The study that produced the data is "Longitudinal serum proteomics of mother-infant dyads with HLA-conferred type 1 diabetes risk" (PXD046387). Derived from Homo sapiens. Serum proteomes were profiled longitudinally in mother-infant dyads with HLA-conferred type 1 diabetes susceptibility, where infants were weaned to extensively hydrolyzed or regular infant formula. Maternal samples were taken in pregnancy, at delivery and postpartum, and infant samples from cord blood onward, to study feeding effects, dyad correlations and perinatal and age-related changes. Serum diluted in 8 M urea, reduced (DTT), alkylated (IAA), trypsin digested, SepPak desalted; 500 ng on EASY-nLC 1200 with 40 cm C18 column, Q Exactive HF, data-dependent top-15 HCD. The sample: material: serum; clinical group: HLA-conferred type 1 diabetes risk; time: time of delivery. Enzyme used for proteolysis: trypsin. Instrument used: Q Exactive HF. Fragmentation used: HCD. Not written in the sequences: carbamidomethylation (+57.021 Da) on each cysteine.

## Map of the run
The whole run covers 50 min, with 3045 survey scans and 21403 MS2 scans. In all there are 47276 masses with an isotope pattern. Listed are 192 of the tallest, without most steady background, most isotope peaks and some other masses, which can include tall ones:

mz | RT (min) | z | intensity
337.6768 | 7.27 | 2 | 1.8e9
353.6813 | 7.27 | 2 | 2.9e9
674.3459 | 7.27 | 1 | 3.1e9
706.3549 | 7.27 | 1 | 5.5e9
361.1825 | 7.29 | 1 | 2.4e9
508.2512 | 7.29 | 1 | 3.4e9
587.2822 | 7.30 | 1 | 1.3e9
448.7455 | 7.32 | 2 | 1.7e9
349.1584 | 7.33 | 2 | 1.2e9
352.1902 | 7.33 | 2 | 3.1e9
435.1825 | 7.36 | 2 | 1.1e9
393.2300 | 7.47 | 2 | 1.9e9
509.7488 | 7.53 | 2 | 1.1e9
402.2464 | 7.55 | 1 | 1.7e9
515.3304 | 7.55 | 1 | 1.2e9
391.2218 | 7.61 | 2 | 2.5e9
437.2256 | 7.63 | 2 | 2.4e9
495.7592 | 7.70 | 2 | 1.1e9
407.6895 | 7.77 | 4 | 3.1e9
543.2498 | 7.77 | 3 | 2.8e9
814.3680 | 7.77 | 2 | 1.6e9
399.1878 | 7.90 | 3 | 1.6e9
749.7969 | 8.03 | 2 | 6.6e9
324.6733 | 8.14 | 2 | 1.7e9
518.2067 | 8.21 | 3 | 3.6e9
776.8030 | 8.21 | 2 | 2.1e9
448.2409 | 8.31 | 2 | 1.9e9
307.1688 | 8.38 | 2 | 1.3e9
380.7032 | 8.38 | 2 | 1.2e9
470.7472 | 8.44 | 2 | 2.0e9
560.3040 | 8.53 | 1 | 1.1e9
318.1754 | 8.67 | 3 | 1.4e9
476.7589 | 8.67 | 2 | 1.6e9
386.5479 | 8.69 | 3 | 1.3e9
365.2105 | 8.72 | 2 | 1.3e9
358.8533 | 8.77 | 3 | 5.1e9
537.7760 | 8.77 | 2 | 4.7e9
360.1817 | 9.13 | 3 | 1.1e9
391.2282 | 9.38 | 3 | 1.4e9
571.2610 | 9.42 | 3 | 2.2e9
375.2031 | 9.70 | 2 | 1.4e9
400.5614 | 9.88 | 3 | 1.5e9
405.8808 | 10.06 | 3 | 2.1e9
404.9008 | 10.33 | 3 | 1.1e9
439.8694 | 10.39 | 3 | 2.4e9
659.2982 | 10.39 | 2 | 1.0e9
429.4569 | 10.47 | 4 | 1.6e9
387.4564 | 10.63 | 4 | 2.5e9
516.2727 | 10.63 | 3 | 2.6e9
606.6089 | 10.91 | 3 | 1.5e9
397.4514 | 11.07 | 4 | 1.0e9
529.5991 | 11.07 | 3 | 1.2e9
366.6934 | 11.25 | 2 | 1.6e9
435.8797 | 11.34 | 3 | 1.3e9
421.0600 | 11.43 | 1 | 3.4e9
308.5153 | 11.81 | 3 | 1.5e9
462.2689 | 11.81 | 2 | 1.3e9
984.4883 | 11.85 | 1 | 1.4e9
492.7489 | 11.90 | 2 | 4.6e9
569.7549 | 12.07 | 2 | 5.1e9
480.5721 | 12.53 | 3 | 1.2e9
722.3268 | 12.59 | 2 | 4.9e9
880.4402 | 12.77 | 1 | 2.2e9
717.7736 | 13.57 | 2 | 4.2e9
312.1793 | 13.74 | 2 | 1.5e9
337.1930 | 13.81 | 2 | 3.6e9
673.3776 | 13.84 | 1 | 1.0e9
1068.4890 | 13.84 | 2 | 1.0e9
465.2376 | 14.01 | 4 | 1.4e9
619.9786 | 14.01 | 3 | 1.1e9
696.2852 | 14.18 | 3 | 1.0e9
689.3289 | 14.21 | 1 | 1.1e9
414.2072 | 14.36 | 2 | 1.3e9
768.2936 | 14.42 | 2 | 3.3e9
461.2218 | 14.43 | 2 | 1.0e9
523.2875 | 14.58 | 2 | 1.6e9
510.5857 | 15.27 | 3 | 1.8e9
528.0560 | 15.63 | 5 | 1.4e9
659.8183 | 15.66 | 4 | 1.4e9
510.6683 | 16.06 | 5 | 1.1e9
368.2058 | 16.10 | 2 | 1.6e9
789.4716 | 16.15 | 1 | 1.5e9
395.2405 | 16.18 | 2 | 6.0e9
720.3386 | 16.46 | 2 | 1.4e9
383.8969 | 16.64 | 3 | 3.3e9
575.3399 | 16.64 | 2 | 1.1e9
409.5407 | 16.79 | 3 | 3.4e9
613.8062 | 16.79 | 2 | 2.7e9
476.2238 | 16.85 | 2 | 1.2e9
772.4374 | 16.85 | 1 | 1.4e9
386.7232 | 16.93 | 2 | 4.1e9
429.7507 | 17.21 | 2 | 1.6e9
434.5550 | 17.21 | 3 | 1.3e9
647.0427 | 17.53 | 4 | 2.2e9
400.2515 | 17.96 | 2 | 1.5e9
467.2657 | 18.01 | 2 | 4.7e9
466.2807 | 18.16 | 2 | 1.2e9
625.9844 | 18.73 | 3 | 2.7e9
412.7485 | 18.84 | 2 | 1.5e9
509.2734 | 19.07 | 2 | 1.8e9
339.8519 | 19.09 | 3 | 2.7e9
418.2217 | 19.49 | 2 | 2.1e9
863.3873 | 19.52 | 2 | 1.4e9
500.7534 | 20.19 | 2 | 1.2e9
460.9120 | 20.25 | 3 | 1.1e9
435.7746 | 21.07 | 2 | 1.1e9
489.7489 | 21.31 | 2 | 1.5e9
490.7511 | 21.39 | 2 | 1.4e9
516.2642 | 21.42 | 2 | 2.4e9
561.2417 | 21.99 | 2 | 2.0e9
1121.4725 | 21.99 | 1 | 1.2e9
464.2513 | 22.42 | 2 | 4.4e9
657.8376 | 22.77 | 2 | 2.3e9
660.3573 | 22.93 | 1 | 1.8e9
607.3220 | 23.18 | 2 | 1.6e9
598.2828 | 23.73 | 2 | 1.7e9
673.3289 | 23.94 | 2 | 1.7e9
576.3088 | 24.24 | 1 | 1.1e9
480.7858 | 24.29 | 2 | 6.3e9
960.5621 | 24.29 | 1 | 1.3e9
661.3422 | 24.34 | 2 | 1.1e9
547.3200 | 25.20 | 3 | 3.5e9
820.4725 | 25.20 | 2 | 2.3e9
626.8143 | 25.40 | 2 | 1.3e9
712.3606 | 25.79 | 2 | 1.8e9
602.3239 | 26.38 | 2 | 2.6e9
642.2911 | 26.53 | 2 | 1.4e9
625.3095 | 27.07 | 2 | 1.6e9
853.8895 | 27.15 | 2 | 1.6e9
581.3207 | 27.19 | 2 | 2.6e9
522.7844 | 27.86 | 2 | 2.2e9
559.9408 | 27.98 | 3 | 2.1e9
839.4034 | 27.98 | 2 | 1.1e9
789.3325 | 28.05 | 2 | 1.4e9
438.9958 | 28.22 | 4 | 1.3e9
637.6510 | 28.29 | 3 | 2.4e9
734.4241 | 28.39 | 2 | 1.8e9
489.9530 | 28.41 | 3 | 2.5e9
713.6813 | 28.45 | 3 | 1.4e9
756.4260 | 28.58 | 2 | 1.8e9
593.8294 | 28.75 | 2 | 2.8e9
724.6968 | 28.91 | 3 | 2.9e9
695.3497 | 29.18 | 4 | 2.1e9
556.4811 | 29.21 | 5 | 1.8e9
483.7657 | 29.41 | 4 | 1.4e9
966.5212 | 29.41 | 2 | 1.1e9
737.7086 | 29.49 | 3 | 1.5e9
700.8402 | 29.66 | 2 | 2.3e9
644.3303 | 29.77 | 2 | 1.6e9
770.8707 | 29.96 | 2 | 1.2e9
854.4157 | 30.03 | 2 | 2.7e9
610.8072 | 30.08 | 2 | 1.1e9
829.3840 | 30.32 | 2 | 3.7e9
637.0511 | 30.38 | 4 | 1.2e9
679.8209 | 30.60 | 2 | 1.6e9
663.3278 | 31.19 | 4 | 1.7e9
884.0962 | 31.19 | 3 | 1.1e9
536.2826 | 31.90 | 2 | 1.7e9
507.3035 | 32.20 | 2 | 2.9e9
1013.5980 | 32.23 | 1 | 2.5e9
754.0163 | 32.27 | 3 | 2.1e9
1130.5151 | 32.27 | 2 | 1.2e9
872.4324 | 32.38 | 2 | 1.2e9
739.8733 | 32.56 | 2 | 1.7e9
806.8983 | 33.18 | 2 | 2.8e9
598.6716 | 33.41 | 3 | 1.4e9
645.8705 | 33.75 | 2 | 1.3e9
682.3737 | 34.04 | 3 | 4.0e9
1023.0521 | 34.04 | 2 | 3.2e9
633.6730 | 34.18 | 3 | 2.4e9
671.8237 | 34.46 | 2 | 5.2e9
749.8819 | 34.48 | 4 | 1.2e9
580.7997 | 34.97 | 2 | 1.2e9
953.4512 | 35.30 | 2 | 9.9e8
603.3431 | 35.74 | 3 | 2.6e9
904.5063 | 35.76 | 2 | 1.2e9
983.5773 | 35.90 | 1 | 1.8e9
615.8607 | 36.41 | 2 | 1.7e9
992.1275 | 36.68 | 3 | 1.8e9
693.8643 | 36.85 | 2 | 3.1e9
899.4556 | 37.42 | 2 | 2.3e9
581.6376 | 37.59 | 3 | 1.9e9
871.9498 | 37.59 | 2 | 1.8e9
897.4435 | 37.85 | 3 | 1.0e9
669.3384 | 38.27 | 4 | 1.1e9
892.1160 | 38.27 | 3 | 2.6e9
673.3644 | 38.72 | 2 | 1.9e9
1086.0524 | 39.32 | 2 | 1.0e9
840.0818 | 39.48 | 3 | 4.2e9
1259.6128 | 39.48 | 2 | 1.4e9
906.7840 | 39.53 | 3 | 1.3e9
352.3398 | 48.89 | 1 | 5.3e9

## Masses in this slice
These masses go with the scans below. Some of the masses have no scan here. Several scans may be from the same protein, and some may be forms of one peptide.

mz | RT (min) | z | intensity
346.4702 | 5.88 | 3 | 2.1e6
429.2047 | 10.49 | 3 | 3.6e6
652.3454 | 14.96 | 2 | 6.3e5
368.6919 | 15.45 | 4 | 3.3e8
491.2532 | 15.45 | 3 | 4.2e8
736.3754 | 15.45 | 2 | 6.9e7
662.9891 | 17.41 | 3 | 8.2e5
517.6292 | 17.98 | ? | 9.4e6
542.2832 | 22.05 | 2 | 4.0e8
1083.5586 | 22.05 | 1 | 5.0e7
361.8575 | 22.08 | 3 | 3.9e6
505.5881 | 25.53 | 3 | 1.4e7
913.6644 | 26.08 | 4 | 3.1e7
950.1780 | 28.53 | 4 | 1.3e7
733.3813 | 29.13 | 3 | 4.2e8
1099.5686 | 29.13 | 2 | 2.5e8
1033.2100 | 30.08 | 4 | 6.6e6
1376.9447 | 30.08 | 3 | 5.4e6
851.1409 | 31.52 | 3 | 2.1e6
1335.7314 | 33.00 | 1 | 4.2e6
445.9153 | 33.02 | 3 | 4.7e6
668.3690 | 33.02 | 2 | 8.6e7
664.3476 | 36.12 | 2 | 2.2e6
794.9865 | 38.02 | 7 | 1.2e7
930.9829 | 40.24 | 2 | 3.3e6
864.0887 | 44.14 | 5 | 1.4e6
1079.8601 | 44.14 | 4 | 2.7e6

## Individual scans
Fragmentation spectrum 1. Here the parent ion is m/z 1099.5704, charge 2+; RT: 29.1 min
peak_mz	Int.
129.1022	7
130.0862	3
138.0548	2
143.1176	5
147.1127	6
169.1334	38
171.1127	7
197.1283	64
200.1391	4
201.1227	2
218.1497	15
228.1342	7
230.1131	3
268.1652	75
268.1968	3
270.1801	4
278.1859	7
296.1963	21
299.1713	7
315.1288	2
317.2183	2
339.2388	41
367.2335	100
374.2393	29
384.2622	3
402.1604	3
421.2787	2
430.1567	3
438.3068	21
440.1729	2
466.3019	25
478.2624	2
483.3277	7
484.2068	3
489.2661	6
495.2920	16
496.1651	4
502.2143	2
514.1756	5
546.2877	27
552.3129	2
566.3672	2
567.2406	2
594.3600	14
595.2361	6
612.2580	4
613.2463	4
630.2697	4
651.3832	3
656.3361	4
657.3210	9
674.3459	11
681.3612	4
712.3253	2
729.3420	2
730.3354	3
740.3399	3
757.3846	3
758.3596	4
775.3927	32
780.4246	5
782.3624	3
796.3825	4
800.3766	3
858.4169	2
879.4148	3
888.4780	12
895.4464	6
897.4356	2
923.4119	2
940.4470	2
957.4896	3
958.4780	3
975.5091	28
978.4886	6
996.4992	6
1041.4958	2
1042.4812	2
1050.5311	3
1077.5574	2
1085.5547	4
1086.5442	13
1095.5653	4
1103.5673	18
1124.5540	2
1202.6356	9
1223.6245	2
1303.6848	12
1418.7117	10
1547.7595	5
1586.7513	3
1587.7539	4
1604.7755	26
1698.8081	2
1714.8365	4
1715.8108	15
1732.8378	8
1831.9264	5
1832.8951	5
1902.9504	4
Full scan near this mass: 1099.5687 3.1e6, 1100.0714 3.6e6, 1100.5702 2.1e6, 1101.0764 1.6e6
Proposed sequence: VPVAVQGEDTVQSLTQGDGVAK
Conf.: 99%
Marked peaks:
129.1022: y1-H2O
130.0862: y1-NH3
143.1176: VA-CO internal
147.1127: y1
169.1334: a2
171.1127: VA internal
197.1283: b2
200.1391: y2-H2O
201.1227: y2-NH3
218.1497: y2
228.1342: VQ internal
230.1131: TQ internal
268.1652: PVA internal
270.1801: VAV internal
278.1859: b3-H2O
296.1963: b3
299.1713: AVQ internal
315.1288: QGE internal
317.2183: y3
339.2388: a4
367.2335: b4
374.2393: y4
402.1604: TQGD internal
430.1567: QGED internal
438.3068: a5
466.3019: b5
489.2661: y5
495.2920: PVAVQ internal
546.2877: y6
552.3129: PVAVQG internal
566.3672: a6
594.3600: b6
651.3832: b7
656.3361: y7-H2O
657.3210: y7-NH3
674.3459: y7
757.3846: y8-H2O
775.3927: y8
780.4246: b8
888.4780: y9
895.4464: b9
958.4780: y10-NH3
975.5091: y10
978.4886: b10-H2O
996.4992: b10
1077.5574: b11-H2O
1085.5547: y11-H2O
1086.5442: y11-NH3
1095.5653: b11
1103.5673: y11
1202.6356: y12
1223.6245: b12
1303.6848: y13
1418.7117: y14
1547.7595: y15
1586.7513: y16-H2O
1587.7539: y16-NH3
1604.7755: y16
1714.8365: y17-H2O
1715.8108: y17-NH3
1732.8378: y17
1902.9504: y19

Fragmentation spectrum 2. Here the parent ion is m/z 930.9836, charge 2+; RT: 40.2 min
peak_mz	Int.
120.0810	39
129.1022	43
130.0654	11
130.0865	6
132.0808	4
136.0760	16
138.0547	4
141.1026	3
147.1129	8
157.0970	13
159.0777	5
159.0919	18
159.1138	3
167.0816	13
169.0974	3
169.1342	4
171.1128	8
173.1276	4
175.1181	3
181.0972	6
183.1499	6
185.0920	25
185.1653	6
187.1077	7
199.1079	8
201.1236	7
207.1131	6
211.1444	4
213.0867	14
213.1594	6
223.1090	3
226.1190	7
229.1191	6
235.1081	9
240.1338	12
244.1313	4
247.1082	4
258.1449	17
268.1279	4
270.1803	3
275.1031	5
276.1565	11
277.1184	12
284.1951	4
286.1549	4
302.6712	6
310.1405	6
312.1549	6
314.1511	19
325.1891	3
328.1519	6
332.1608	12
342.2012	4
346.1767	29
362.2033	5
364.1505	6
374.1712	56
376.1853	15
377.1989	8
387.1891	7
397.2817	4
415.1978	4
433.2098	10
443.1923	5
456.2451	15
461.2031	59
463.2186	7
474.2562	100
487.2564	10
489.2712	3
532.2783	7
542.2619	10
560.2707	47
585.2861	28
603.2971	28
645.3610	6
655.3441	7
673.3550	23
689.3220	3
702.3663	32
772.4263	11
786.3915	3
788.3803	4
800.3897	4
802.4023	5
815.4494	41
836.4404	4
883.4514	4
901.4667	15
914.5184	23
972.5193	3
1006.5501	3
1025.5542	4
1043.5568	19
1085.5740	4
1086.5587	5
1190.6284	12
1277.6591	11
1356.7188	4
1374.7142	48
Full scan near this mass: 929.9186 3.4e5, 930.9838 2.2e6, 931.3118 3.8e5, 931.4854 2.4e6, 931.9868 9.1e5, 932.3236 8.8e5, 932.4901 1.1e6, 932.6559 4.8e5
Proposed sequence: (-18.01)-EYVLPSFEVIVEPTEK
Conf.: 75%
Not ruled out: another sequence or form (25%)
Marked peaks:
120.0810: immonium F
129.1022: y1-H2O
130.0865: y1-NH3
136.0760: immonium Y
147.1129: y1
157.0970: PS-CO internal
167.0816: PS-H2O internal
171.1128: PT-CO internal
181.0972: PT-H2O internal
183.1499: LP-CO internal
185.0920: PS internal
185.1653: VL-CO internal
199.1079: PT internal
201.1236: EV-CO internal
207.1131: SF-CO internal
211.1444: LP internal
213.1594: VL internal
229.1191: EV internal
235.1081: SF internal
247.1082: a2
258.1449: y2-H2O
275.1031: b2
276.1565: y2
277.1184: FE internal
310.1405: EPT-H2O internal
314.1511: PSF-H2O internal
328.1519: EPT internal
332.1608: PSF internal
342.2012: EVI internal
346.1767: a3
364.1505: SFE internal
374.1712: b3
376.1853: FEV internal
377.1989: y3
456.2451: y4-H2O
461.2031: PSFE internal
463.2186: SFEV internal
474.2562: y4
487.2564: b4
489.2712: FEVI internal
560.2707: PSFEV internal
585.2861: y5-H2O
603.2971: y5
673.3550: PSFEVI internal
702.3663: y6
800.3897: b7-H2O
815.4494: y7
914.5184: y8
1025.5542: y9-H2O
1043.5568: y9
1190.6284: y10
1277.6591: y11
1374.7142: y12

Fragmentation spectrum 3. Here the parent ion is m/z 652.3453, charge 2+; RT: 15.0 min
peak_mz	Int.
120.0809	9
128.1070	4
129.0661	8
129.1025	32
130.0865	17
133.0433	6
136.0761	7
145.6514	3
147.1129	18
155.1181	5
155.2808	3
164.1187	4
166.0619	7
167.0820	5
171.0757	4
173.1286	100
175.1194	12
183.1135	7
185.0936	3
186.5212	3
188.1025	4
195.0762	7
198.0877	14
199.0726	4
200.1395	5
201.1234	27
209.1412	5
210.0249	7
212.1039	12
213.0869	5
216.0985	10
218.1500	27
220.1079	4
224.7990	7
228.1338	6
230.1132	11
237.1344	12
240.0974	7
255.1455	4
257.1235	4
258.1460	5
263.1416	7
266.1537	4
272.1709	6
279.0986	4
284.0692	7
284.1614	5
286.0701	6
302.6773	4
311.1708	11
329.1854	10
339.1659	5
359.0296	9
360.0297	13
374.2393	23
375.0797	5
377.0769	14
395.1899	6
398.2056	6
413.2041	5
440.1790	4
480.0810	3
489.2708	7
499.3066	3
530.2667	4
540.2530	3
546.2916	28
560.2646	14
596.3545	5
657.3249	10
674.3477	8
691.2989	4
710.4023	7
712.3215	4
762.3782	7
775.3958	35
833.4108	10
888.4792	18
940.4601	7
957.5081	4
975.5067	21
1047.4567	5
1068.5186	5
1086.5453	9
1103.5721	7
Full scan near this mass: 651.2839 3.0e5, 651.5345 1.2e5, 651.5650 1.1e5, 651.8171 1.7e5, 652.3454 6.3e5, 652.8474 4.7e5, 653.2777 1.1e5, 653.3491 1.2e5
Relative to scan 1, this peptide measures about 894.45 Da lighter. Recurring here: scan 1's y4, y5, y6, y7, y8, y9, y10 and y11.
Proposed sequence: TVQSLTQGDGVAK
Conf.: 99%
Marked peaks:
129.1025: y1-H2O
130.0865: y1-NH3
147.1129: y1
173.1286: a2
183.1135: b2-H2O
188.1025: QS-CO internal
198.0877: QS-H2O internal
200.1395: y2-H2O
201.1234: b2
212.1039: TQ-H2O internal
216.0985: QS internal
218.1500: y2
228.1338: VQ internal
230.1132: TQ internal
311.1708: b3-H2O
329.1854: b3
374.2393: y4
398.2056: b4-H2O
489.2708: y5
546.2916: y6
657.3249: y7-NH3
674.3477: y7
775.3958: y8
888.4792: y9
957.5081: y10-H2O
975.5067: y10
1086.5453: b11
1103.5721: y11

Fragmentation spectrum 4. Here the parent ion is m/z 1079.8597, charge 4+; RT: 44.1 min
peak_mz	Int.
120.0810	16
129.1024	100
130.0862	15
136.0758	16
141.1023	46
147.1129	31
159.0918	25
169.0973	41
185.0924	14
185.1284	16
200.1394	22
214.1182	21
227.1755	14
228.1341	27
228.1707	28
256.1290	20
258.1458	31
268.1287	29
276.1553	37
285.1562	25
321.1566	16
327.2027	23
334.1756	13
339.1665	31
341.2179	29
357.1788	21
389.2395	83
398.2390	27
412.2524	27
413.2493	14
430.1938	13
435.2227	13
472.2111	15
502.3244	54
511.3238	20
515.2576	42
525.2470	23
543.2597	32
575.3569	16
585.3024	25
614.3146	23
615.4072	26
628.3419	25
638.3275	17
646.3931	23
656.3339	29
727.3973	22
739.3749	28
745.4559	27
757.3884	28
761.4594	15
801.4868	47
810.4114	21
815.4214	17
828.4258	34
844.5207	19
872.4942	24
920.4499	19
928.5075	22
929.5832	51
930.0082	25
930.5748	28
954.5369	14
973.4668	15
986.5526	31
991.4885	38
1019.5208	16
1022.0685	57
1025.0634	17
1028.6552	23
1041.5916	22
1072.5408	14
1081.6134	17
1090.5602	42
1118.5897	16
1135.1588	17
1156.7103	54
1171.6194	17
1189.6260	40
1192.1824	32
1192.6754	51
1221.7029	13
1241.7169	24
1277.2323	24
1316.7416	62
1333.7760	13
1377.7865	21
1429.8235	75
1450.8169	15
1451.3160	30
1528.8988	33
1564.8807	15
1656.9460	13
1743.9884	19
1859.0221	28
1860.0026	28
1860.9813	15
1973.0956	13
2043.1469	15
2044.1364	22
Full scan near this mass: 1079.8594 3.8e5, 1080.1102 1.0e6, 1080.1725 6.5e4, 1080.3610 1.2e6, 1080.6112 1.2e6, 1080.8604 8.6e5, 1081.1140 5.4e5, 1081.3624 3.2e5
Proposed sequence: APSTWLTAYVVKVFSLAVNLIAIDSQVLCGAVKWLILEK
Conf.: 99%
Marked peaks:
120.0810: immonium F
129.1024: y1-H2O
130.0862: y1-NH3
136.0758: immonium Y
141.1023: a2
147.1129: y1
159.0918: immonium W
169.0973: b2
185.0924: PS internal
185.1284: LA internal
214.1182: VN internal
227.1755: LI internal
228.1341: a3
228.1707: VK internal
256.1290: b3
258.1458: y2-H2O
276.1553: y2
285.1562: AVN internal
327.2027: VNL internal
334.1756: AYV internal
339.1665: b4-H2O
341.2179: NLI internal
357.1788: b4
389.2395: y3
398.2390: LAVN internal
430.1938: DSQV internal
435.2227: TAYV internal
502.3244: y4
525.2470: b5-H2O
543.2597: b5
585.3024: PSTWL internal
615.4072: y5
628.3419: a6
638.3275: b6-H2O
656.3339: b6
739.3749: b7-H2O
757.3884: b7
801.4868: y6
810.4114: b8-H2O
828.4258: b8
872.4942: y15^2+
929.5832: y7
930.0082: y16^2+
986.5526: y17^2+
991.4885: b9
1022.0685: y18^2+
1028.6552: y8
1072.5408: b10-H2O
1090.5602: b10
1135.1588: y20^2+
1156.7103: y10
1171.6194: b11-H2O
1189.6260: b11
1192.1824: y21^2+
1192.6754: y21^2+ M+1
1241.7169: y22^2+
1277.2323: y23^2+
1316.7416: y11
1333.7760: y24^2+
1429.8235: y12
1450.8169: y26^2+
1451.3160: y26^2+ M+1
1528.8988: y13
1656.9460: y14
1743.9884: y15
1859.0221: y16
2043.1469: y18
2044.1364: y18 M+1

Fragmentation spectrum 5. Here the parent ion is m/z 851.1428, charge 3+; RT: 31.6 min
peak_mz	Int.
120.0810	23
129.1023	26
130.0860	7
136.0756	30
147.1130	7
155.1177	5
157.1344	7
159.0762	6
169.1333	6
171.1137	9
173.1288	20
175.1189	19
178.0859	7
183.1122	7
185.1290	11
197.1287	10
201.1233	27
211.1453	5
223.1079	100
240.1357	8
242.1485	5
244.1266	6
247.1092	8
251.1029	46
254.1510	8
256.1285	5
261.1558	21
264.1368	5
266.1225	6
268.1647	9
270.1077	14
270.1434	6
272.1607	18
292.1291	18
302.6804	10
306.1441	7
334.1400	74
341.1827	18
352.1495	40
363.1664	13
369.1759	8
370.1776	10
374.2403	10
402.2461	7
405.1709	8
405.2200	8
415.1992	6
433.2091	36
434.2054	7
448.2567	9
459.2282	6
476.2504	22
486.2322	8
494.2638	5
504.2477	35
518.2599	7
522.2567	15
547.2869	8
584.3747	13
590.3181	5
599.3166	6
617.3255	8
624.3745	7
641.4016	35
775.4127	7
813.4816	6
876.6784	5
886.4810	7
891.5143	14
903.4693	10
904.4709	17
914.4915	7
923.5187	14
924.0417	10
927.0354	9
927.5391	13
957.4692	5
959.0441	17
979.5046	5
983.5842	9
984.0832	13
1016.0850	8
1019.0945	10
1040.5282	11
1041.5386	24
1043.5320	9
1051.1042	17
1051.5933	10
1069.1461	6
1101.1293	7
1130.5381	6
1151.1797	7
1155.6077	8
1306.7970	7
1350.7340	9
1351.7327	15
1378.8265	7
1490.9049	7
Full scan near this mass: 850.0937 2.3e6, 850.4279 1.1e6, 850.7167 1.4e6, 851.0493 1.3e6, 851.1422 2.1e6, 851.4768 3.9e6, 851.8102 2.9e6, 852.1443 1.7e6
Proposed sequence: SYTVAIAGYALAQM(+15.99)GRLKGPLLNK
Conf.: 99%
Marked peaks:
129.1023: y1-H2O
130.0860: y1-NH3
136.0756: immonium Y
147.1130: y1
157.1344: AI-CO internal
171.1137: VA internal
173.1288: TV-CO internal
183.1122: TV-H2O internal
185.1290: AI internal
201.1233: TV internal
211.1453: PL internal
223.1079: a2
242.1485: IAG internal
244.1266: y2-NH3
251.1029: b2
254.1510: TVA-H2O internal
261.1558: y2
268.1647: GPL internal
272.1607: TVA internal
292.1291: AGY internal
334.1400: b3-H2O
352.1495: b3
363.1664: AGYA internal
374.2403: y3
433.2091: b4-H2O
494.2638: a5
504.2477: b5-H2O
522.2567: b5
584.3747: y5
617.3255: b6-H2O
624.3745: y6-NH3
641.4016: y6
813.4816: y15^2+
923.5187: y17^2+
959.0441: y18^2+
1051.1042: y20^2+
1306.7970: y12-CH4SO

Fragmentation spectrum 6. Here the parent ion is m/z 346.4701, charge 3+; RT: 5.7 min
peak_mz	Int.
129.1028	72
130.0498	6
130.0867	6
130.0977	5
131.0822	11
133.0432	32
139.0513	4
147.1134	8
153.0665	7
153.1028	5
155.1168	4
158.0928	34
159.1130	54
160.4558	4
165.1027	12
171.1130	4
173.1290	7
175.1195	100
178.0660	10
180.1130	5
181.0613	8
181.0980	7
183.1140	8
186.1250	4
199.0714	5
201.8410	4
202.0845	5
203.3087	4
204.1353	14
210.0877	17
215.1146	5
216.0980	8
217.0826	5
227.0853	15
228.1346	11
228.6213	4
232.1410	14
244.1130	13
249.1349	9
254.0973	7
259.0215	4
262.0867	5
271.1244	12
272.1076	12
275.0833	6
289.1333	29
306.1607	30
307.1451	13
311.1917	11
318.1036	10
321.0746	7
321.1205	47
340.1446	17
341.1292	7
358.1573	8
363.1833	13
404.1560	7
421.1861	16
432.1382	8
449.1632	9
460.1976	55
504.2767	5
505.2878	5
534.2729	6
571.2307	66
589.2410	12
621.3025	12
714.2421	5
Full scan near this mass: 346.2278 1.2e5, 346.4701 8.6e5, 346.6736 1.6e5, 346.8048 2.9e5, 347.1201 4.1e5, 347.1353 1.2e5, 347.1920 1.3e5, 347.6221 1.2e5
Proposed sequence: KCCED(-18.01)GMR
Conf.: 90%
Marked peaks:
133.0432: immonium C(cam)
158.0928: y1-NH3
175.1195: y1
271.1244: b2-H2O
272.1076: b2-NH3
289.1333: b2
306.1607: y2
363.1833: y3
449.1632: b3
460.1976: y4
571.2307: y5-H2O
589.2410: y5
714.2421: b6-H2O

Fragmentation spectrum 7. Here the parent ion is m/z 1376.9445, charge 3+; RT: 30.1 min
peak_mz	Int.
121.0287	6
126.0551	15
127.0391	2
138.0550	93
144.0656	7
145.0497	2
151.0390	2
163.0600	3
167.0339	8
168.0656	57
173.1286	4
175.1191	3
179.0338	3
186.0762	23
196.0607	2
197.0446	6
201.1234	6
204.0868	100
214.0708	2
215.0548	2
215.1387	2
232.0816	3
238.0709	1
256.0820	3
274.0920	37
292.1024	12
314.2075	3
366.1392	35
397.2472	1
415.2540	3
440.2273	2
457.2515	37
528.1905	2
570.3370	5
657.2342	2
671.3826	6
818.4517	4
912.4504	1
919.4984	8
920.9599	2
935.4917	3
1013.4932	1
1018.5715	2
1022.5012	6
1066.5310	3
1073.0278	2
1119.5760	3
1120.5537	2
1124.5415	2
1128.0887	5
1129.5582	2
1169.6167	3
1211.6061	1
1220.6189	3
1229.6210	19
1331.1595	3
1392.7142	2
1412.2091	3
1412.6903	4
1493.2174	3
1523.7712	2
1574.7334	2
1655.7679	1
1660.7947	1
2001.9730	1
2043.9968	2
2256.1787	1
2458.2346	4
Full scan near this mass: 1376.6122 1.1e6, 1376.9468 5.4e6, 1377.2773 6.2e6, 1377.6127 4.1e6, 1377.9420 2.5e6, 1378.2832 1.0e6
Proposed sequence: TVLTPATNHMGN(+1872.65)VTFTIPANR as its M+1 isotope
Conf.: 90%
Marked peaks:
138.0550: HexNAc fragment
144.0656: HexNAc fragment
168.0656: HexNAc-2H2O
173.1286: a2
175.1191: y1
186.0762: HexNAc-H2O
201.1234: b2
204.0868: HexNAc
215.1387: LT internal
274.0920: NeuAc-H2O
292.1024: NeuAc
314.2075: b3
366.1392: HexHexNAc
397.2472: b4-H2O
415.2540: b4
440.2273: y4-NH3
457.2515: y4
528.1905: Hex2HexNAc
570.3370: y5
657.2342: HexHexNAcNeuAc
671.3826: y6
818.4517: y7
912.4504: y17-NH3^2+
919.4984: y8
920.9599: y17^2+
935.4917: b9
1018.5715: y9
1066.5310: b10
1128.0887: Y0^2+
1229.6210: Y1^2+
1331.1595: Y2^2+
1493.2174: Y4^2+
2458.2346: Y1

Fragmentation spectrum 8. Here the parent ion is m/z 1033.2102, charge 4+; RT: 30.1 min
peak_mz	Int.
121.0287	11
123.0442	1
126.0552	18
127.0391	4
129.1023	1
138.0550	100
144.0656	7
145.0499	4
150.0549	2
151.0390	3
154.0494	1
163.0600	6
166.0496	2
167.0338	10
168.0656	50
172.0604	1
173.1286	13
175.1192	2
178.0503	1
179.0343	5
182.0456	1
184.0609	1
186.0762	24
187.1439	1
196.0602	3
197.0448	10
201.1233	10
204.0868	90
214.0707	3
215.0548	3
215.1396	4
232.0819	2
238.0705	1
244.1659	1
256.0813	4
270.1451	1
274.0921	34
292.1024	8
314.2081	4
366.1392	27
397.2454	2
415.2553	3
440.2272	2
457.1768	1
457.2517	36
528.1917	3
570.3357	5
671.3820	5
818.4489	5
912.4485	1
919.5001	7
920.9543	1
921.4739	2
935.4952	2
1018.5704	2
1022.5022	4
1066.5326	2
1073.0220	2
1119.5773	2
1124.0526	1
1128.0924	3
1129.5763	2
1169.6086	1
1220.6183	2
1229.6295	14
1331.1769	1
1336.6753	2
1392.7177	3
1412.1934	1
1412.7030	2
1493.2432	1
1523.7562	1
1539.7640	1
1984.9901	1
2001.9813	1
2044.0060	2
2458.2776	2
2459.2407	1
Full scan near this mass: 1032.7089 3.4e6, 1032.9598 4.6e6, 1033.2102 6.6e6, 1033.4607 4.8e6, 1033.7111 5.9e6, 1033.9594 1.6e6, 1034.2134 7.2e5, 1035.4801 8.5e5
Proposed sequence: TVLTPATNHMGN(+1872.65)VTFTIPANR as its M+2 isotope
Conf.: 90%
Marked peaks:
138.0550: HexNAc fragment
144.0656: HexNAc fragment
168.0656: HexNAc-2H2O
173.1286: a2
175.1192: y1
186.0762: HexNAc-H2O
187.1439: LT-CO internal
201.1233: b2
204.0868: HexNAc
215.1396: LT internal
270.1451: TPA internal
274.0921: NeuAc-H2O
292.1024: NeuAc
314.2081: b3
366.1392: HexHexNAc
397.2454: b4-H2O
415.2553: b4
440.2272: y4-NH3
457.2517: y4
528.1917: Hex2HexNAc
570.3357: y5
671.3820: y6
818.4489: y7
912.4485: y17-NH3^2+
919.5001: y8
920.9543: y17^2+
935.4952: b9
1018.5704: y9
1066.5326: b10
1128.0924: Y0^2+
1229.6295: Y1^2+
1331.1769: Y2^2+
1336.6753: b13
1412.1934: Y3^2+
1412.7030: Y3^2+ M+1

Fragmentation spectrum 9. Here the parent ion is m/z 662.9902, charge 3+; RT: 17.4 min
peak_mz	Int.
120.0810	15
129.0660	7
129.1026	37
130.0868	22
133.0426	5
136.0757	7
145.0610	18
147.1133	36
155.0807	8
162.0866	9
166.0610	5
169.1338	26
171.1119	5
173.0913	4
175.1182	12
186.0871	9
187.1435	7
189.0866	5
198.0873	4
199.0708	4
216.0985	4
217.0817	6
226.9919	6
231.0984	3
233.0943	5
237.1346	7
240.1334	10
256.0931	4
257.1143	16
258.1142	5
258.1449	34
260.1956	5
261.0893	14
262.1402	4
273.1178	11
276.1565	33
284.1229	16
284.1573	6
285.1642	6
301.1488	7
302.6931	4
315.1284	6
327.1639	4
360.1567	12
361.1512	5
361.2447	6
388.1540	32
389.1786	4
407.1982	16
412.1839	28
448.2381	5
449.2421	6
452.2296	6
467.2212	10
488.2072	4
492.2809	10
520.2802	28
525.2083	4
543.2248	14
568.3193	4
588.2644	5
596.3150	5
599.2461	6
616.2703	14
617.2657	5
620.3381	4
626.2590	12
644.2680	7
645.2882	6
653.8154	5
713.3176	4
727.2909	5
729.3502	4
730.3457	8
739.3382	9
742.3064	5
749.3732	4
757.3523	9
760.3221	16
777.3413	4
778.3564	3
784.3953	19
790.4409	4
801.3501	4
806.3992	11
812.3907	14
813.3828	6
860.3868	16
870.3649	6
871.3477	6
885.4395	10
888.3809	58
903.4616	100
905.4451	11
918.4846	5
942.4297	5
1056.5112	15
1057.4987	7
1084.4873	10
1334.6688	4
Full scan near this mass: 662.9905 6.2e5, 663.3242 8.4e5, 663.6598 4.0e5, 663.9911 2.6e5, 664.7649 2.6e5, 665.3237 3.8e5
Proposed sequence: SGQSEDRQPVPGQ(+0.98)QMTLK
Conf.: 85%
Not ruled out: SGQSEDRQPVPGQQ(+0.98)MTLK (15%)
Marked peaks, assuming the first:
129.1026: y1-H2O
130.0868: y1-NH3
145.0610: b2
147.1133: y1
256.0931: b3-NH3
260.1956: y2
273.1178: b3
284.1229: PGQ(+0.98) internal
315.1284: GQ(+0.98)Q internal
360.1567: b4
361.1512: QMT internal
361.2447: y3
412.1839: PGQ(+0.98)Q internal
452.2296: y8^2+
488.2072: SEDR internal
492.2809: y4
543.2248: PGQ(+0.98)QM internal
620.3381: y5
644.2680: PGQ(+0.98)QMT internal
739.3382: b14-H2O^2+
742.3064: b7-H2O
749.3732: y6
760.3221: b7
806.3992: y7
860.3868: a8
870.3649: b8-H2O
871.3477: b8-NH3
885.4395: y8-H2O
888.3809: b8
903.4616: y8
1084.4873: b10

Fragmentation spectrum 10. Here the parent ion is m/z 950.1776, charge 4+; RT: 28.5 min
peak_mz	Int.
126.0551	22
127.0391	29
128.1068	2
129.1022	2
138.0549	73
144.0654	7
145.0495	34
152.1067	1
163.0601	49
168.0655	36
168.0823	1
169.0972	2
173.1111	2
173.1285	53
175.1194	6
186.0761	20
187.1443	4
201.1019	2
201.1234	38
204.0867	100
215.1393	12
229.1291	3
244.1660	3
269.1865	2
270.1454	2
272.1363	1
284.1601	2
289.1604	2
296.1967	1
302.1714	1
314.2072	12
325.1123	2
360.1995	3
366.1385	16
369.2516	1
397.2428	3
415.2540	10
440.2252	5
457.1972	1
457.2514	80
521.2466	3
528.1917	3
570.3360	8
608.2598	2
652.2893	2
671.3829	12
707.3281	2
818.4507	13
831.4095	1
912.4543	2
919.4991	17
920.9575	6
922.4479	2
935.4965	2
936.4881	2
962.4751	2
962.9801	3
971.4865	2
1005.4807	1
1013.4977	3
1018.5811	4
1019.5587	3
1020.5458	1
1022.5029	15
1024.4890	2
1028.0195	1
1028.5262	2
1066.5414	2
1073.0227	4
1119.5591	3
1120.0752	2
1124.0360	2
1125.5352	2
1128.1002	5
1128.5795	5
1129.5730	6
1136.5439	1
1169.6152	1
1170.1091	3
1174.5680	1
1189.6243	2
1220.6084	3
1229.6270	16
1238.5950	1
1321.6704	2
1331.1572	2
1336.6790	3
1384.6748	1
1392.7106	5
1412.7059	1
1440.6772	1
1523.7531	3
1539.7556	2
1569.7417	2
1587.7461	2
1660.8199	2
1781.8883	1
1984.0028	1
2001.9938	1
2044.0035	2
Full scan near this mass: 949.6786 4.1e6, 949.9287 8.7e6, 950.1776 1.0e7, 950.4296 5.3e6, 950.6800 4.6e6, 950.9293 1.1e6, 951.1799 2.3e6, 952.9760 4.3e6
Proposed sequence: TVLTPATNHMGN(+1540.53)VTFTIPANR as its M+2 isotope
Conf.: 90%
Marked peaks:
138.0549: HexNAc fragment
144.0654: HexNAc fragment
168.0655: HexNAc-2H2O
169.0972: PA internal
173.1285: a2
175.1194: y1
186.0761: HexNAc-H2O
187.1443: LT-CO internal
201.1234: b2
204.0867: HexNAc
215.1393: LT internal
229.1291: y4^2+
270.1454: TPA internal
272.1363: y2-NH3
289.1604: y2
296.1967: b3-H2O
314.2072: b3
360.1995: y3
366.1385: HexHexNAc
397.2428: b4-H2O
415.2540: b4
440.2252: y4-NH3
457.2514: y4
521.2466: PATNH internal
528.1917: Hex2HexNAc
570.3360: y5
652.2893: PATNHM internal
671.3829: y6
818.4507: y7
912.4543: y17-NH3^2+
919.4991: y8
920.9575: y17^2+
935.4965: b9
962.4751: y18-H2O^2+
962.9801: y18-NH3^2+
971.4865: y18^2+
1028.0195: y19^2+
1028.5262: y19^2+ M+1
1066.5414: b10
1189.6243: y11
1229.6270: Y1^2+
1331.1572: Y2^2+
1336.6790: b13
1781.8883: b17-NH3

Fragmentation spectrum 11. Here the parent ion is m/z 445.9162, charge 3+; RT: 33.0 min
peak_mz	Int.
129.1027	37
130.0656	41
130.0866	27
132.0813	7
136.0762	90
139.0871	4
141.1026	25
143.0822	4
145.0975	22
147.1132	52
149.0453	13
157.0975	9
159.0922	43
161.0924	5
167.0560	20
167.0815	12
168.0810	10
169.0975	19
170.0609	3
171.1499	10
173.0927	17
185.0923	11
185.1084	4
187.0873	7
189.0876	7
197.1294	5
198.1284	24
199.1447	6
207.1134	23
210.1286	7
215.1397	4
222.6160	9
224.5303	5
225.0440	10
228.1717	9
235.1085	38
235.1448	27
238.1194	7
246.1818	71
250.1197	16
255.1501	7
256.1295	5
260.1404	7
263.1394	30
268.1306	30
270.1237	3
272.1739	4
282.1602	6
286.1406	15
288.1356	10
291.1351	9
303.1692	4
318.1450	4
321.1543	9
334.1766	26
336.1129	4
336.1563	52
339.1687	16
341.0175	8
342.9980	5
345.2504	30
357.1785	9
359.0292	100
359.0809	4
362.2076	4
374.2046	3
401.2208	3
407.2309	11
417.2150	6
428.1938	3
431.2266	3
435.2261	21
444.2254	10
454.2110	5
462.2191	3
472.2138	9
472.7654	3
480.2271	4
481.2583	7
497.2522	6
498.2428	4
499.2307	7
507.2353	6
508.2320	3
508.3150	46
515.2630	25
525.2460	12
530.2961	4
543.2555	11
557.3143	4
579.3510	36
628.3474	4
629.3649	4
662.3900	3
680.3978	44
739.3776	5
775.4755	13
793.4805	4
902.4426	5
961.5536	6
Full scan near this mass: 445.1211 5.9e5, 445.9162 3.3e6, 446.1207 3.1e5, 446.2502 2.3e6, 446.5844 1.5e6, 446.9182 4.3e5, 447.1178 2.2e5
Compared with scan 4, this peptide measures about 2980.68 Da lighter. Recurring here: that scan's b2, b3, b4, b5 and y1.
Proposed sequence: APSTWLTAYVVK
Conf.: 99%
Marked peaks:
129.1027: y1-H2O
130.0866: y1-NH3
136.0762: immonium Y
141.1026: a2
147.1132: y1
159.0922: immonium W
169.0975: b2
228.1717: y2-H2O
238.1194: b3-H2O
246.1818: y2
256.1295: b3
268.1306: PST-H2O internal
286.1406: PST internal
318.1450: TAY-H2O internal
334.1766: AYV internal
336.1563: TAY internal
339.1687: b4-H2O
345.2504: y3
357.1785: b4
362.2076: YVV internal
401.2208: TWL internal
435.2261: TAYV internal
508.3150: y4
515.2630: a5
525.2460: b5-H2O
543.2555: b5
579.3510: y5
662.3900: y6-H2O
680.3978: y6
739.3776: b7-H2O
775.4755: y7-H2O
793.4805: y7
961.5536: y8-H2O

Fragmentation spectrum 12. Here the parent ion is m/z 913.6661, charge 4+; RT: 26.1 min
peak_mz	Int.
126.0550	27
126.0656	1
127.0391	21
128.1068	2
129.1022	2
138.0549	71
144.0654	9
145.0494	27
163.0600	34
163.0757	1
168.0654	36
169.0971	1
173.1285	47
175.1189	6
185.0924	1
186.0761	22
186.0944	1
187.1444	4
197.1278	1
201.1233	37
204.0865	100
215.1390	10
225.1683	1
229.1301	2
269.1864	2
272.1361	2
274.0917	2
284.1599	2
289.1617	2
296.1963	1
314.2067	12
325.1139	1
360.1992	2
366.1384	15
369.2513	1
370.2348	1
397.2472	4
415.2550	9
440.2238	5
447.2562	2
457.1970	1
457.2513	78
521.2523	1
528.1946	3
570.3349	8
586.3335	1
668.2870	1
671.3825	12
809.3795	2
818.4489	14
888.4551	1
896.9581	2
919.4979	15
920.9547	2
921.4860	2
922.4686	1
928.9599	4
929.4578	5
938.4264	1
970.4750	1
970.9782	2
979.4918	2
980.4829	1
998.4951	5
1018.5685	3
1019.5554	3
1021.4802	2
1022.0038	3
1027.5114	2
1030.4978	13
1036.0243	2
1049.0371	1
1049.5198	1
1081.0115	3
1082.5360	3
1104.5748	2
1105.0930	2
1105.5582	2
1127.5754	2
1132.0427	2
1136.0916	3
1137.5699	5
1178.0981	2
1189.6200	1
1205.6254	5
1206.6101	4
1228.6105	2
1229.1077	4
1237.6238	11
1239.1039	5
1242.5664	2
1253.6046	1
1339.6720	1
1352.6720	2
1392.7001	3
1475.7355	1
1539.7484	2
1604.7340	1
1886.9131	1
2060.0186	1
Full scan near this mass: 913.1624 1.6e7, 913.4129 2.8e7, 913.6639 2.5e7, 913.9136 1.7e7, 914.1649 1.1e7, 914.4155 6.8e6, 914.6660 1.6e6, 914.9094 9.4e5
Proposed sequence: TVLTPATNHM(+15.99)GN(+1378.48)VTFTIPANR as its M+2 isotope
Conf.: 90%
Marked peaks:
138.0549: HexNAc fragment
144.0654: HexNAc fragment
168.0654: HexNAc-2H2O
169.0971: PA internal
173.1285: a2
175.1189: y1
186.0761: HexNAc-H2O
187.1444: LT-CO internal
197.1278: LT-H2O internal
201.1233: b2
204.0865: HexNAc
215.1390: LT internal
229.1301: y4^2+
272.1361: y2-NH3
289.1617: y2
296.1963: b3-H2O
314.2067: b3
360.1992: y3
366.1384: HexHexNAc
397.2472: b4-H2O
415.2550: b4
440.2238: y4-NH3
457.2513: y4
528.1946: Hex2HexNAc
570.3349: y5
671.3825: y6
818.4489: y7
896.9581: y17-CH4SO^2+
919.4979: y8
928.9599: y17^2+
929.4578: y17^2+ M+1
970.4750: y18-H2O^2+
970.9782: y18-NH3^2+
979.4918: y18^2+
1018.5685: y9
1027.5114: y19-NH3^2+
1036.0243: y19^2+
1082.5360: b10
1136.0916: Y0^2+
1189.6200: y11
1237.6238: Y1^2+
1253.6046: b12
1352.6720: b13

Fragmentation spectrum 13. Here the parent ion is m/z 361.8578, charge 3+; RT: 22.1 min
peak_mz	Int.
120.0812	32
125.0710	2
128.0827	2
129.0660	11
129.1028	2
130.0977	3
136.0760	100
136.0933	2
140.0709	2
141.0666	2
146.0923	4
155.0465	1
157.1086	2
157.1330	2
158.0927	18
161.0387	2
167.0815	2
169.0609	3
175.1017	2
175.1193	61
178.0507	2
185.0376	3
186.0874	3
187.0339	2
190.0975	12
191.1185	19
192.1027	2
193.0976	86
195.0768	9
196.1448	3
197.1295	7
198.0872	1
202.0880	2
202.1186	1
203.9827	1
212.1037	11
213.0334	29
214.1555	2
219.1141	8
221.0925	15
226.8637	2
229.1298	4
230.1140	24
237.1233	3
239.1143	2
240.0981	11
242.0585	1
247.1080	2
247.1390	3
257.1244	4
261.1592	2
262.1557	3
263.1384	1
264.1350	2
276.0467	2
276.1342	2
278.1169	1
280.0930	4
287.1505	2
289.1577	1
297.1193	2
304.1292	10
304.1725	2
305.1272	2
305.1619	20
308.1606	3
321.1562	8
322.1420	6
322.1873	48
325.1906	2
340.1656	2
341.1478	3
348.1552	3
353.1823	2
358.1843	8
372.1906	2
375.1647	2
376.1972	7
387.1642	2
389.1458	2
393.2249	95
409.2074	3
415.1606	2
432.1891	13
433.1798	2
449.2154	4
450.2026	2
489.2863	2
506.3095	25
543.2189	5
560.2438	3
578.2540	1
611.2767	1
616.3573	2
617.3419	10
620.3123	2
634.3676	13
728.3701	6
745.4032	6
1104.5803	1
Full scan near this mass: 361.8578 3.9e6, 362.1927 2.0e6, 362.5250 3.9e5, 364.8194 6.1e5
Proposed sequence: GYTQQLAFR
Conf.: 99%
Marked peaks:
120.0812: immonium F
136.0760: immonium Y
157.1086: y1-H2O
158.0927: y1-NH3
175.1193: y1
191.1185: AF-CO internal
193.0976: a2
202.1186: TQ-CO internal
212.1037: TQ-H2O internal
219.1141: AF internal
221.0925: b2
229.1298: QQ-CO internal
230.1140: TQ internal
257.1244: QQ internal
304.1292: b3-H2O
305.1619: y2-NH3
322.1420: b3
322.1873: y2
376.1972: y3-NH3
393.2249: y3
432.1891: b4-H2O
450.2026: b4
489.2863: y4-NH3
506.3095: y4
560.2438: b5-H2O
578.2540: b5
617.3419: y5-NH3
634.3676: y5
745.4032: y6-NH3

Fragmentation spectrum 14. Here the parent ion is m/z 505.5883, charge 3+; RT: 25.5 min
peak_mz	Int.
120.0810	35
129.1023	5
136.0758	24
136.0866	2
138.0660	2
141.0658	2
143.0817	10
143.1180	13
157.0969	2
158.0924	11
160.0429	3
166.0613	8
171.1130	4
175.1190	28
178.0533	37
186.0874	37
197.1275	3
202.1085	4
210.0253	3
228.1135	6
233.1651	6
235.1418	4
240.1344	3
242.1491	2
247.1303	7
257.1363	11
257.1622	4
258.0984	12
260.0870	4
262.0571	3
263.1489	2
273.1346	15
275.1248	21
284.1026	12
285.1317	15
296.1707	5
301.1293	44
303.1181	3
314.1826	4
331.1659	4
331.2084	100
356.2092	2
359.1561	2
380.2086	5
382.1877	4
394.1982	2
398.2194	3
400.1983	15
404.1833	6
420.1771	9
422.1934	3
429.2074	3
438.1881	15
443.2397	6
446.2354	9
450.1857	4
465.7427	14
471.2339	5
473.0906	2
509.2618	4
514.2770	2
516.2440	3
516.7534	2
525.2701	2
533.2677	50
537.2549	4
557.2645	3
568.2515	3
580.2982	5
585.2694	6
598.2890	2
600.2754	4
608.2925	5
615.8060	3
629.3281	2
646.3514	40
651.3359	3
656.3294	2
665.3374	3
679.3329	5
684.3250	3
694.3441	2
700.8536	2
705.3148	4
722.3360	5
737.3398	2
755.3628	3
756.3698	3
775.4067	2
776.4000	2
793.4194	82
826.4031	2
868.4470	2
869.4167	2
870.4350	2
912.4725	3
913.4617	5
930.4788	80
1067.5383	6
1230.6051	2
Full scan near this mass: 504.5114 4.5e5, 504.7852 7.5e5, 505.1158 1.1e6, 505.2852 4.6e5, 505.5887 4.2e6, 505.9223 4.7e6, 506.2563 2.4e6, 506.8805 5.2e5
Proposed sequence: (+43.01)-AAVYHHFISDGVR
Conf.: 85%
Not ruled out: another sequence or form (15%)
Marked peaks:
120.0810: immonium F
129.1023: GV-CO internal
136.0758: immonium Y
143.1180: AV-CO internal
157.0969: GV internal
158.0924: a2
171.1130: AV internal
175.1190: y1
186.0874: b2
247.1303: HH-CO internal
257.1622: a3
260.0870: SDG internal
273.1346: YH-CO internal
275.1248: HH internal
285.1317: HF internal
301.1293: YH internal
314.1826: y3-NH3
331.2084: y3
359.1561: SDGV internal
398.2194: HFI internal
400.1983: VYH internal
422.1934: HHF internal
429.2074: y4-NH3
438.1881: YHH internal
446.2354: y4
465.7427: y8^2+
471.2339: AVYH internal
516.2440: y5-NH3
525.2701: y9-H2O^2+
533.2677: y5
537.2549: VYHH internal
615.8060: y10^2+
629.3281: y6-NH3
646.3514: y6
656.3294: y11-H2O^2+
665.3374: y11^2+
694.3441: a6
700.8536: y12^2+
722.3360: b6
775.4067: y7-H2O
776.4000: y7-NH3
793.4194: y7
912.4725: y8-H2O
930.4788: y8
1067.5383: y9
1230.6051: y10

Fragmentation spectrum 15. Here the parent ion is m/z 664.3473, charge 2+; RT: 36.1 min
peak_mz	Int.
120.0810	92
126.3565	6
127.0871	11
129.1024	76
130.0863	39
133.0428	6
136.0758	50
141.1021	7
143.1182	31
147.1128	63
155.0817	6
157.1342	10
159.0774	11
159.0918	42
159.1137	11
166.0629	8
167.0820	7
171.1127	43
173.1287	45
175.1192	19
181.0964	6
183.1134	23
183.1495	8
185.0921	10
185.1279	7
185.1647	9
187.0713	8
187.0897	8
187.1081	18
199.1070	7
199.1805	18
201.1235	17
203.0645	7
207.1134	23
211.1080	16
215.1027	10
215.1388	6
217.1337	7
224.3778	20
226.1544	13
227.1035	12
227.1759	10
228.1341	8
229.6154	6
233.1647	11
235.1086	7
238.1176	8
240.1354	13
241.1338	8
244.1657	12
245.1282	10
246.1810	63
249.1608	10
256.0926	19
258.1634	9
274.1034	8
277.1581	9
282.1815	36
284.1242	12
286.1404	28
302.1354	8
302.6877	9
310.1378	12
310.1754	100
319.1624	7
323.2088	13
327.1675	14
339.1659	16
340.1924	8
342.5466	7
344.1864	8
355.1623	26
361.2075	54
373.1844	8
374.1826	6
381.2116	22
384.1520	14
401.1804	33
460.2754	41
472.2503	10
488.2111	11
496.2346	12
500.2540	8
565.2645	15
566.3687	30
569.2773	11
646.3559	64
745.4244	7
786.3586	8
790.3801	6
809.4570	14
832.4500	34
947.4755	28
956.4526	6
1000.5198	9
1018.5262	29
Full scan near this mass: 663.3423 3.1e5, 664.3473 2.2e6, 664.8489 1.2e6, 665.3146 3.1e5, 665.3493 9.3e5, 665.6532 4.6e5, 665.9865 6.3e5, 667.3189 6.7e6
Proposed sequence: (-18.01)-EVVADSVWVDVK
Conf.: 75%
Not ruled out: another sequence or form (25%)
Marked peaks:
129.1024: y1-H2O
130.0863: y1-NH3
147.1128: y1
159.0918: immonium W
183.1134: a2
211.1080: b2
246.1810: y2
256.0926: ADS-H2O internal
274.1034: ADS internal
282.1815: a3
284.1242: DSV-H2O internal
286.1404: VAD internal
302.1354: DSV internal
310.1754: b3
344.1864: y3-NH3
361.2075: y3
373.1844: SVW internal
381.2116: b4
401.1804: WVD internal
460.2754: y4
488.2111: DSVW internal
496.2346: b5
565.2645: b6-H2O
646.3559: y5
745.4244: y6
832.4500: y7
947.4755: y8
1000.5198: y9-H2O
1018.5262: y9

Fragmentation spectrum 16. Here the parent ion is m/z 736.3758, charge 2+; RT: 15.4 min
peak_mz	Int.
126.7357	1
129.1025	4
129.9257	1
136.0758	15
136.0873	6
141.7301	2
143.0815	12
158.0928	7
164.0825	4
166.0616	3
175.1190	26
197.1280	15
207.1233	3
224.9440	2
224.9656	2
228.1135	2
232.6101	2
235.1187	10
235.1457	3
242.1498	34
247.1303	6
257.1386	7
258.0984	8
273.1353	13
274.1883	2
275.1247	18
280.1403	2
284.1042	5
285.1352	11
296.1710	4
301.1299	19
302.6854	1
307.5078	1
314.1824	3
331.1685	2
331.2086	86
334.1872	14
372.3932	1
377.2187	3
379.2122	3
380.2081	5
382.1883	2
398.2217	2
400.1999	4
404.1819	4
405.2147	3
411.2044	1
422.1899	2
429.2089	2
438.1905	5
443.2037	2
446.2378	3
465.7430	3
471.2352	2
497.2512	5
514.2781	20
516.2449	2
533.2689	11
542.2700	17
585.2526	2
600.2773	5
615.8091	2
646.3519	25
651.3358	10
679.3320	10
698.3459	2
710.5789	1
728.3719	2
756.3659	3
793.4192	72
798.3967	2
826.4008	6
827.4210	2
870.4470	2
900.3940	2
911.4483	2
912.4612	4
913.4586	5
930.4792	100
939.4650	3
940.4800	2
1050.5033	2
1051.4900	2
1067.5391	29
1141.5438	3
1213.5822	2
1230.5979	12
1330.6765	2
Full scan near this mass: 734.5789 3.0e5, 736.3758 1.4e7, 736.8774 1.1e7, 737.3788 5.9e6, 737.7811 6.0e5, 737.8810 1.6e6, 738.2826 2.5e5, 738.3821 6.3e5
Compared with scan 14, the neutral mass is about 43.01 Da lighter. Shared peaks include scan 14's y5, y6, y7, y8, y8^2+, y9, y10 and y10^2+. Moved by the same mass: that scan's b2 to 143.0815, b6 to 679.3320.
Proposed sequence: AAVYHHFISDGVR
Conf.: 99%
Marked peaks:
136.0758: immonium Y
143.0815: b2
158.0928: y1-NH3
175.1190: y1
242.1498: b3
247.1303: HH-CO internal
257.1386: HF-CO internal
273.1353: YH-CO internal
274.1883: y2
275.1247: HH internal
285.1352: HF internal
301.1299: YH internal
314.1824: y3-NH3
331.2086: y3
377.2187: a4
398.2217: HFI internal
400.1999: VYH internal
405.2147: b4
429.2089: y4-NH3
438.1905: YHH internal
446.2378: y4
465.7430: y8^2+
471.2352: AVYH internal
514.2781: a5
516.2449: y5-NH3
533.2689: y5
542.2700: b5
585.2526: YHHF internal
615.8091: y10^2+
646.3519: y6
651.3358: a6
679.3320: b6
793.4192: y7
826.4008: b7
912.4612: y8-H2O
913.4586: y8-NH3
930.4792: y8
1050.5033: y9-NH3
1067.5391: y9
1141.5438: b10
1213.5822: y10-NH3
1230.5979: y10

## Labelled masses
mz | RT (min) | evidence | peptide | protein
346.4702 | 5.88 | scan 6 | KCCED(-18.01)GMR | C3
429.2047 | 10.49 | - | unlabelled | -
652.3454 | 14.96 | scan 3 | TVQSLTQGDGVAK | C3
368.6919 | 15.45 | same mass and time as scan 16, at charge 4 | AAVYHHFISDGVR | C3
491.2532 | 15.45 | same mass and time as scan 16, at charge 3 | AAVYHHFISDGVR | C3
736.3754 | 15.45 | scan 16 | AAVYHHFISDGVR | C3
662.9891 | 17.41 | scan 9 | SGQSEDRQPVPGQ(+0.98)QMTLK (site uncertain) | C3
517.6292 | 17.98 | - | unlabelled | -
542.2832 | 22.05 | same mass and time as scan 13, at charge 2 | GYTQQLAFR | C3
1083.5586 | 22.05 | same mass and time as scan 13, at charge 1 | GYTQQLAFR | C3
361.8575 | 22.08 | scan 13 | GYTQQLAFR | C3
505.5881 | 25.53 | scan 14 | (+43.01)-AAVYHHFISDGVR | C3
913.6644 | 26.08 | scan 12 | TVLTPATNHM(+15.99)GN(+1378.48)VTFTIPANR as its M+2 isotope | C3
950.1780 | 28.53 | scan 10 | TVLTPATNHMGN(+1540.53)VTFTIPANR as its M+2 isotope | C3
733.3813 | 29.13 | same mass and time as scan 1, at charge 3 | VPVAVQGEDTVQSLTQGDGVAK | C3
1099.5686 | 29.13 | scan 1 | VPVAVQGEDTVQSLTQGDGVAK | C3
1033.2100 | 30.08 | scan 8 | TVLTPATNHMGN(+1872.65)VTFTIPANR as its M+2 isotope | C3
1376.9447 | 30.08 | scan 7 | TVLTPATNHMGN(+1872.65)VTFTIPANR as its M+1 isotope | C3
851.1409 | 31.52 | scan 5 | SYTVAIAGYALAQM(+15.99)GRLKGPLLNK | C3
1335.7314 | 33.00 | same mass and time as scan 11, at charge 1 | APSTWLTAYVVK | C3
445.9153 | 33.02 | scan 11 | APSTWLTAYVVK | C3
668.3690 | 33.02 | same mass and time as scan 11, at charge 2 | APSTWLTAYVVK | C3
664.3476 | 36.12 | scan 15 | (-18.01)-EVVADSVWVDVK (uncertain) | C3, if the peptide is right
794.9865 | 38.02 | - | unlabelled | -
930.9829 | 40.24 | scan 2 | (-18.01)-EYVLPSFEVIVEPTEK (uncertain) | C3, if the peptide is right
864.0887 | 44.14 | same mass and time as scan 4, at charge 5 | APSTWLTAYVVKVFSLAVNLIAIDSQVLCGAVKWLILEK | C3
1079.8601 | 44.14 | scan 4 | APSTWLTAYVVKVFSLAVNLIAIDSQVLCGAVKWLILEK | C3

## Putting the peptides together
- Scans 1, 3, 4, 5, 6, 7, 8, 9, 10, 11, 12, 13, 14 and 16: 10 peptides of Complement C3 (C3, P01024). These scans cover residues 74-94, 387-408, 567-584, 692-699, 914-926, 1052-1060, 1073-1111 and 1186-1209 of its 1663 residues. Scans 2 and 15 may belong here too.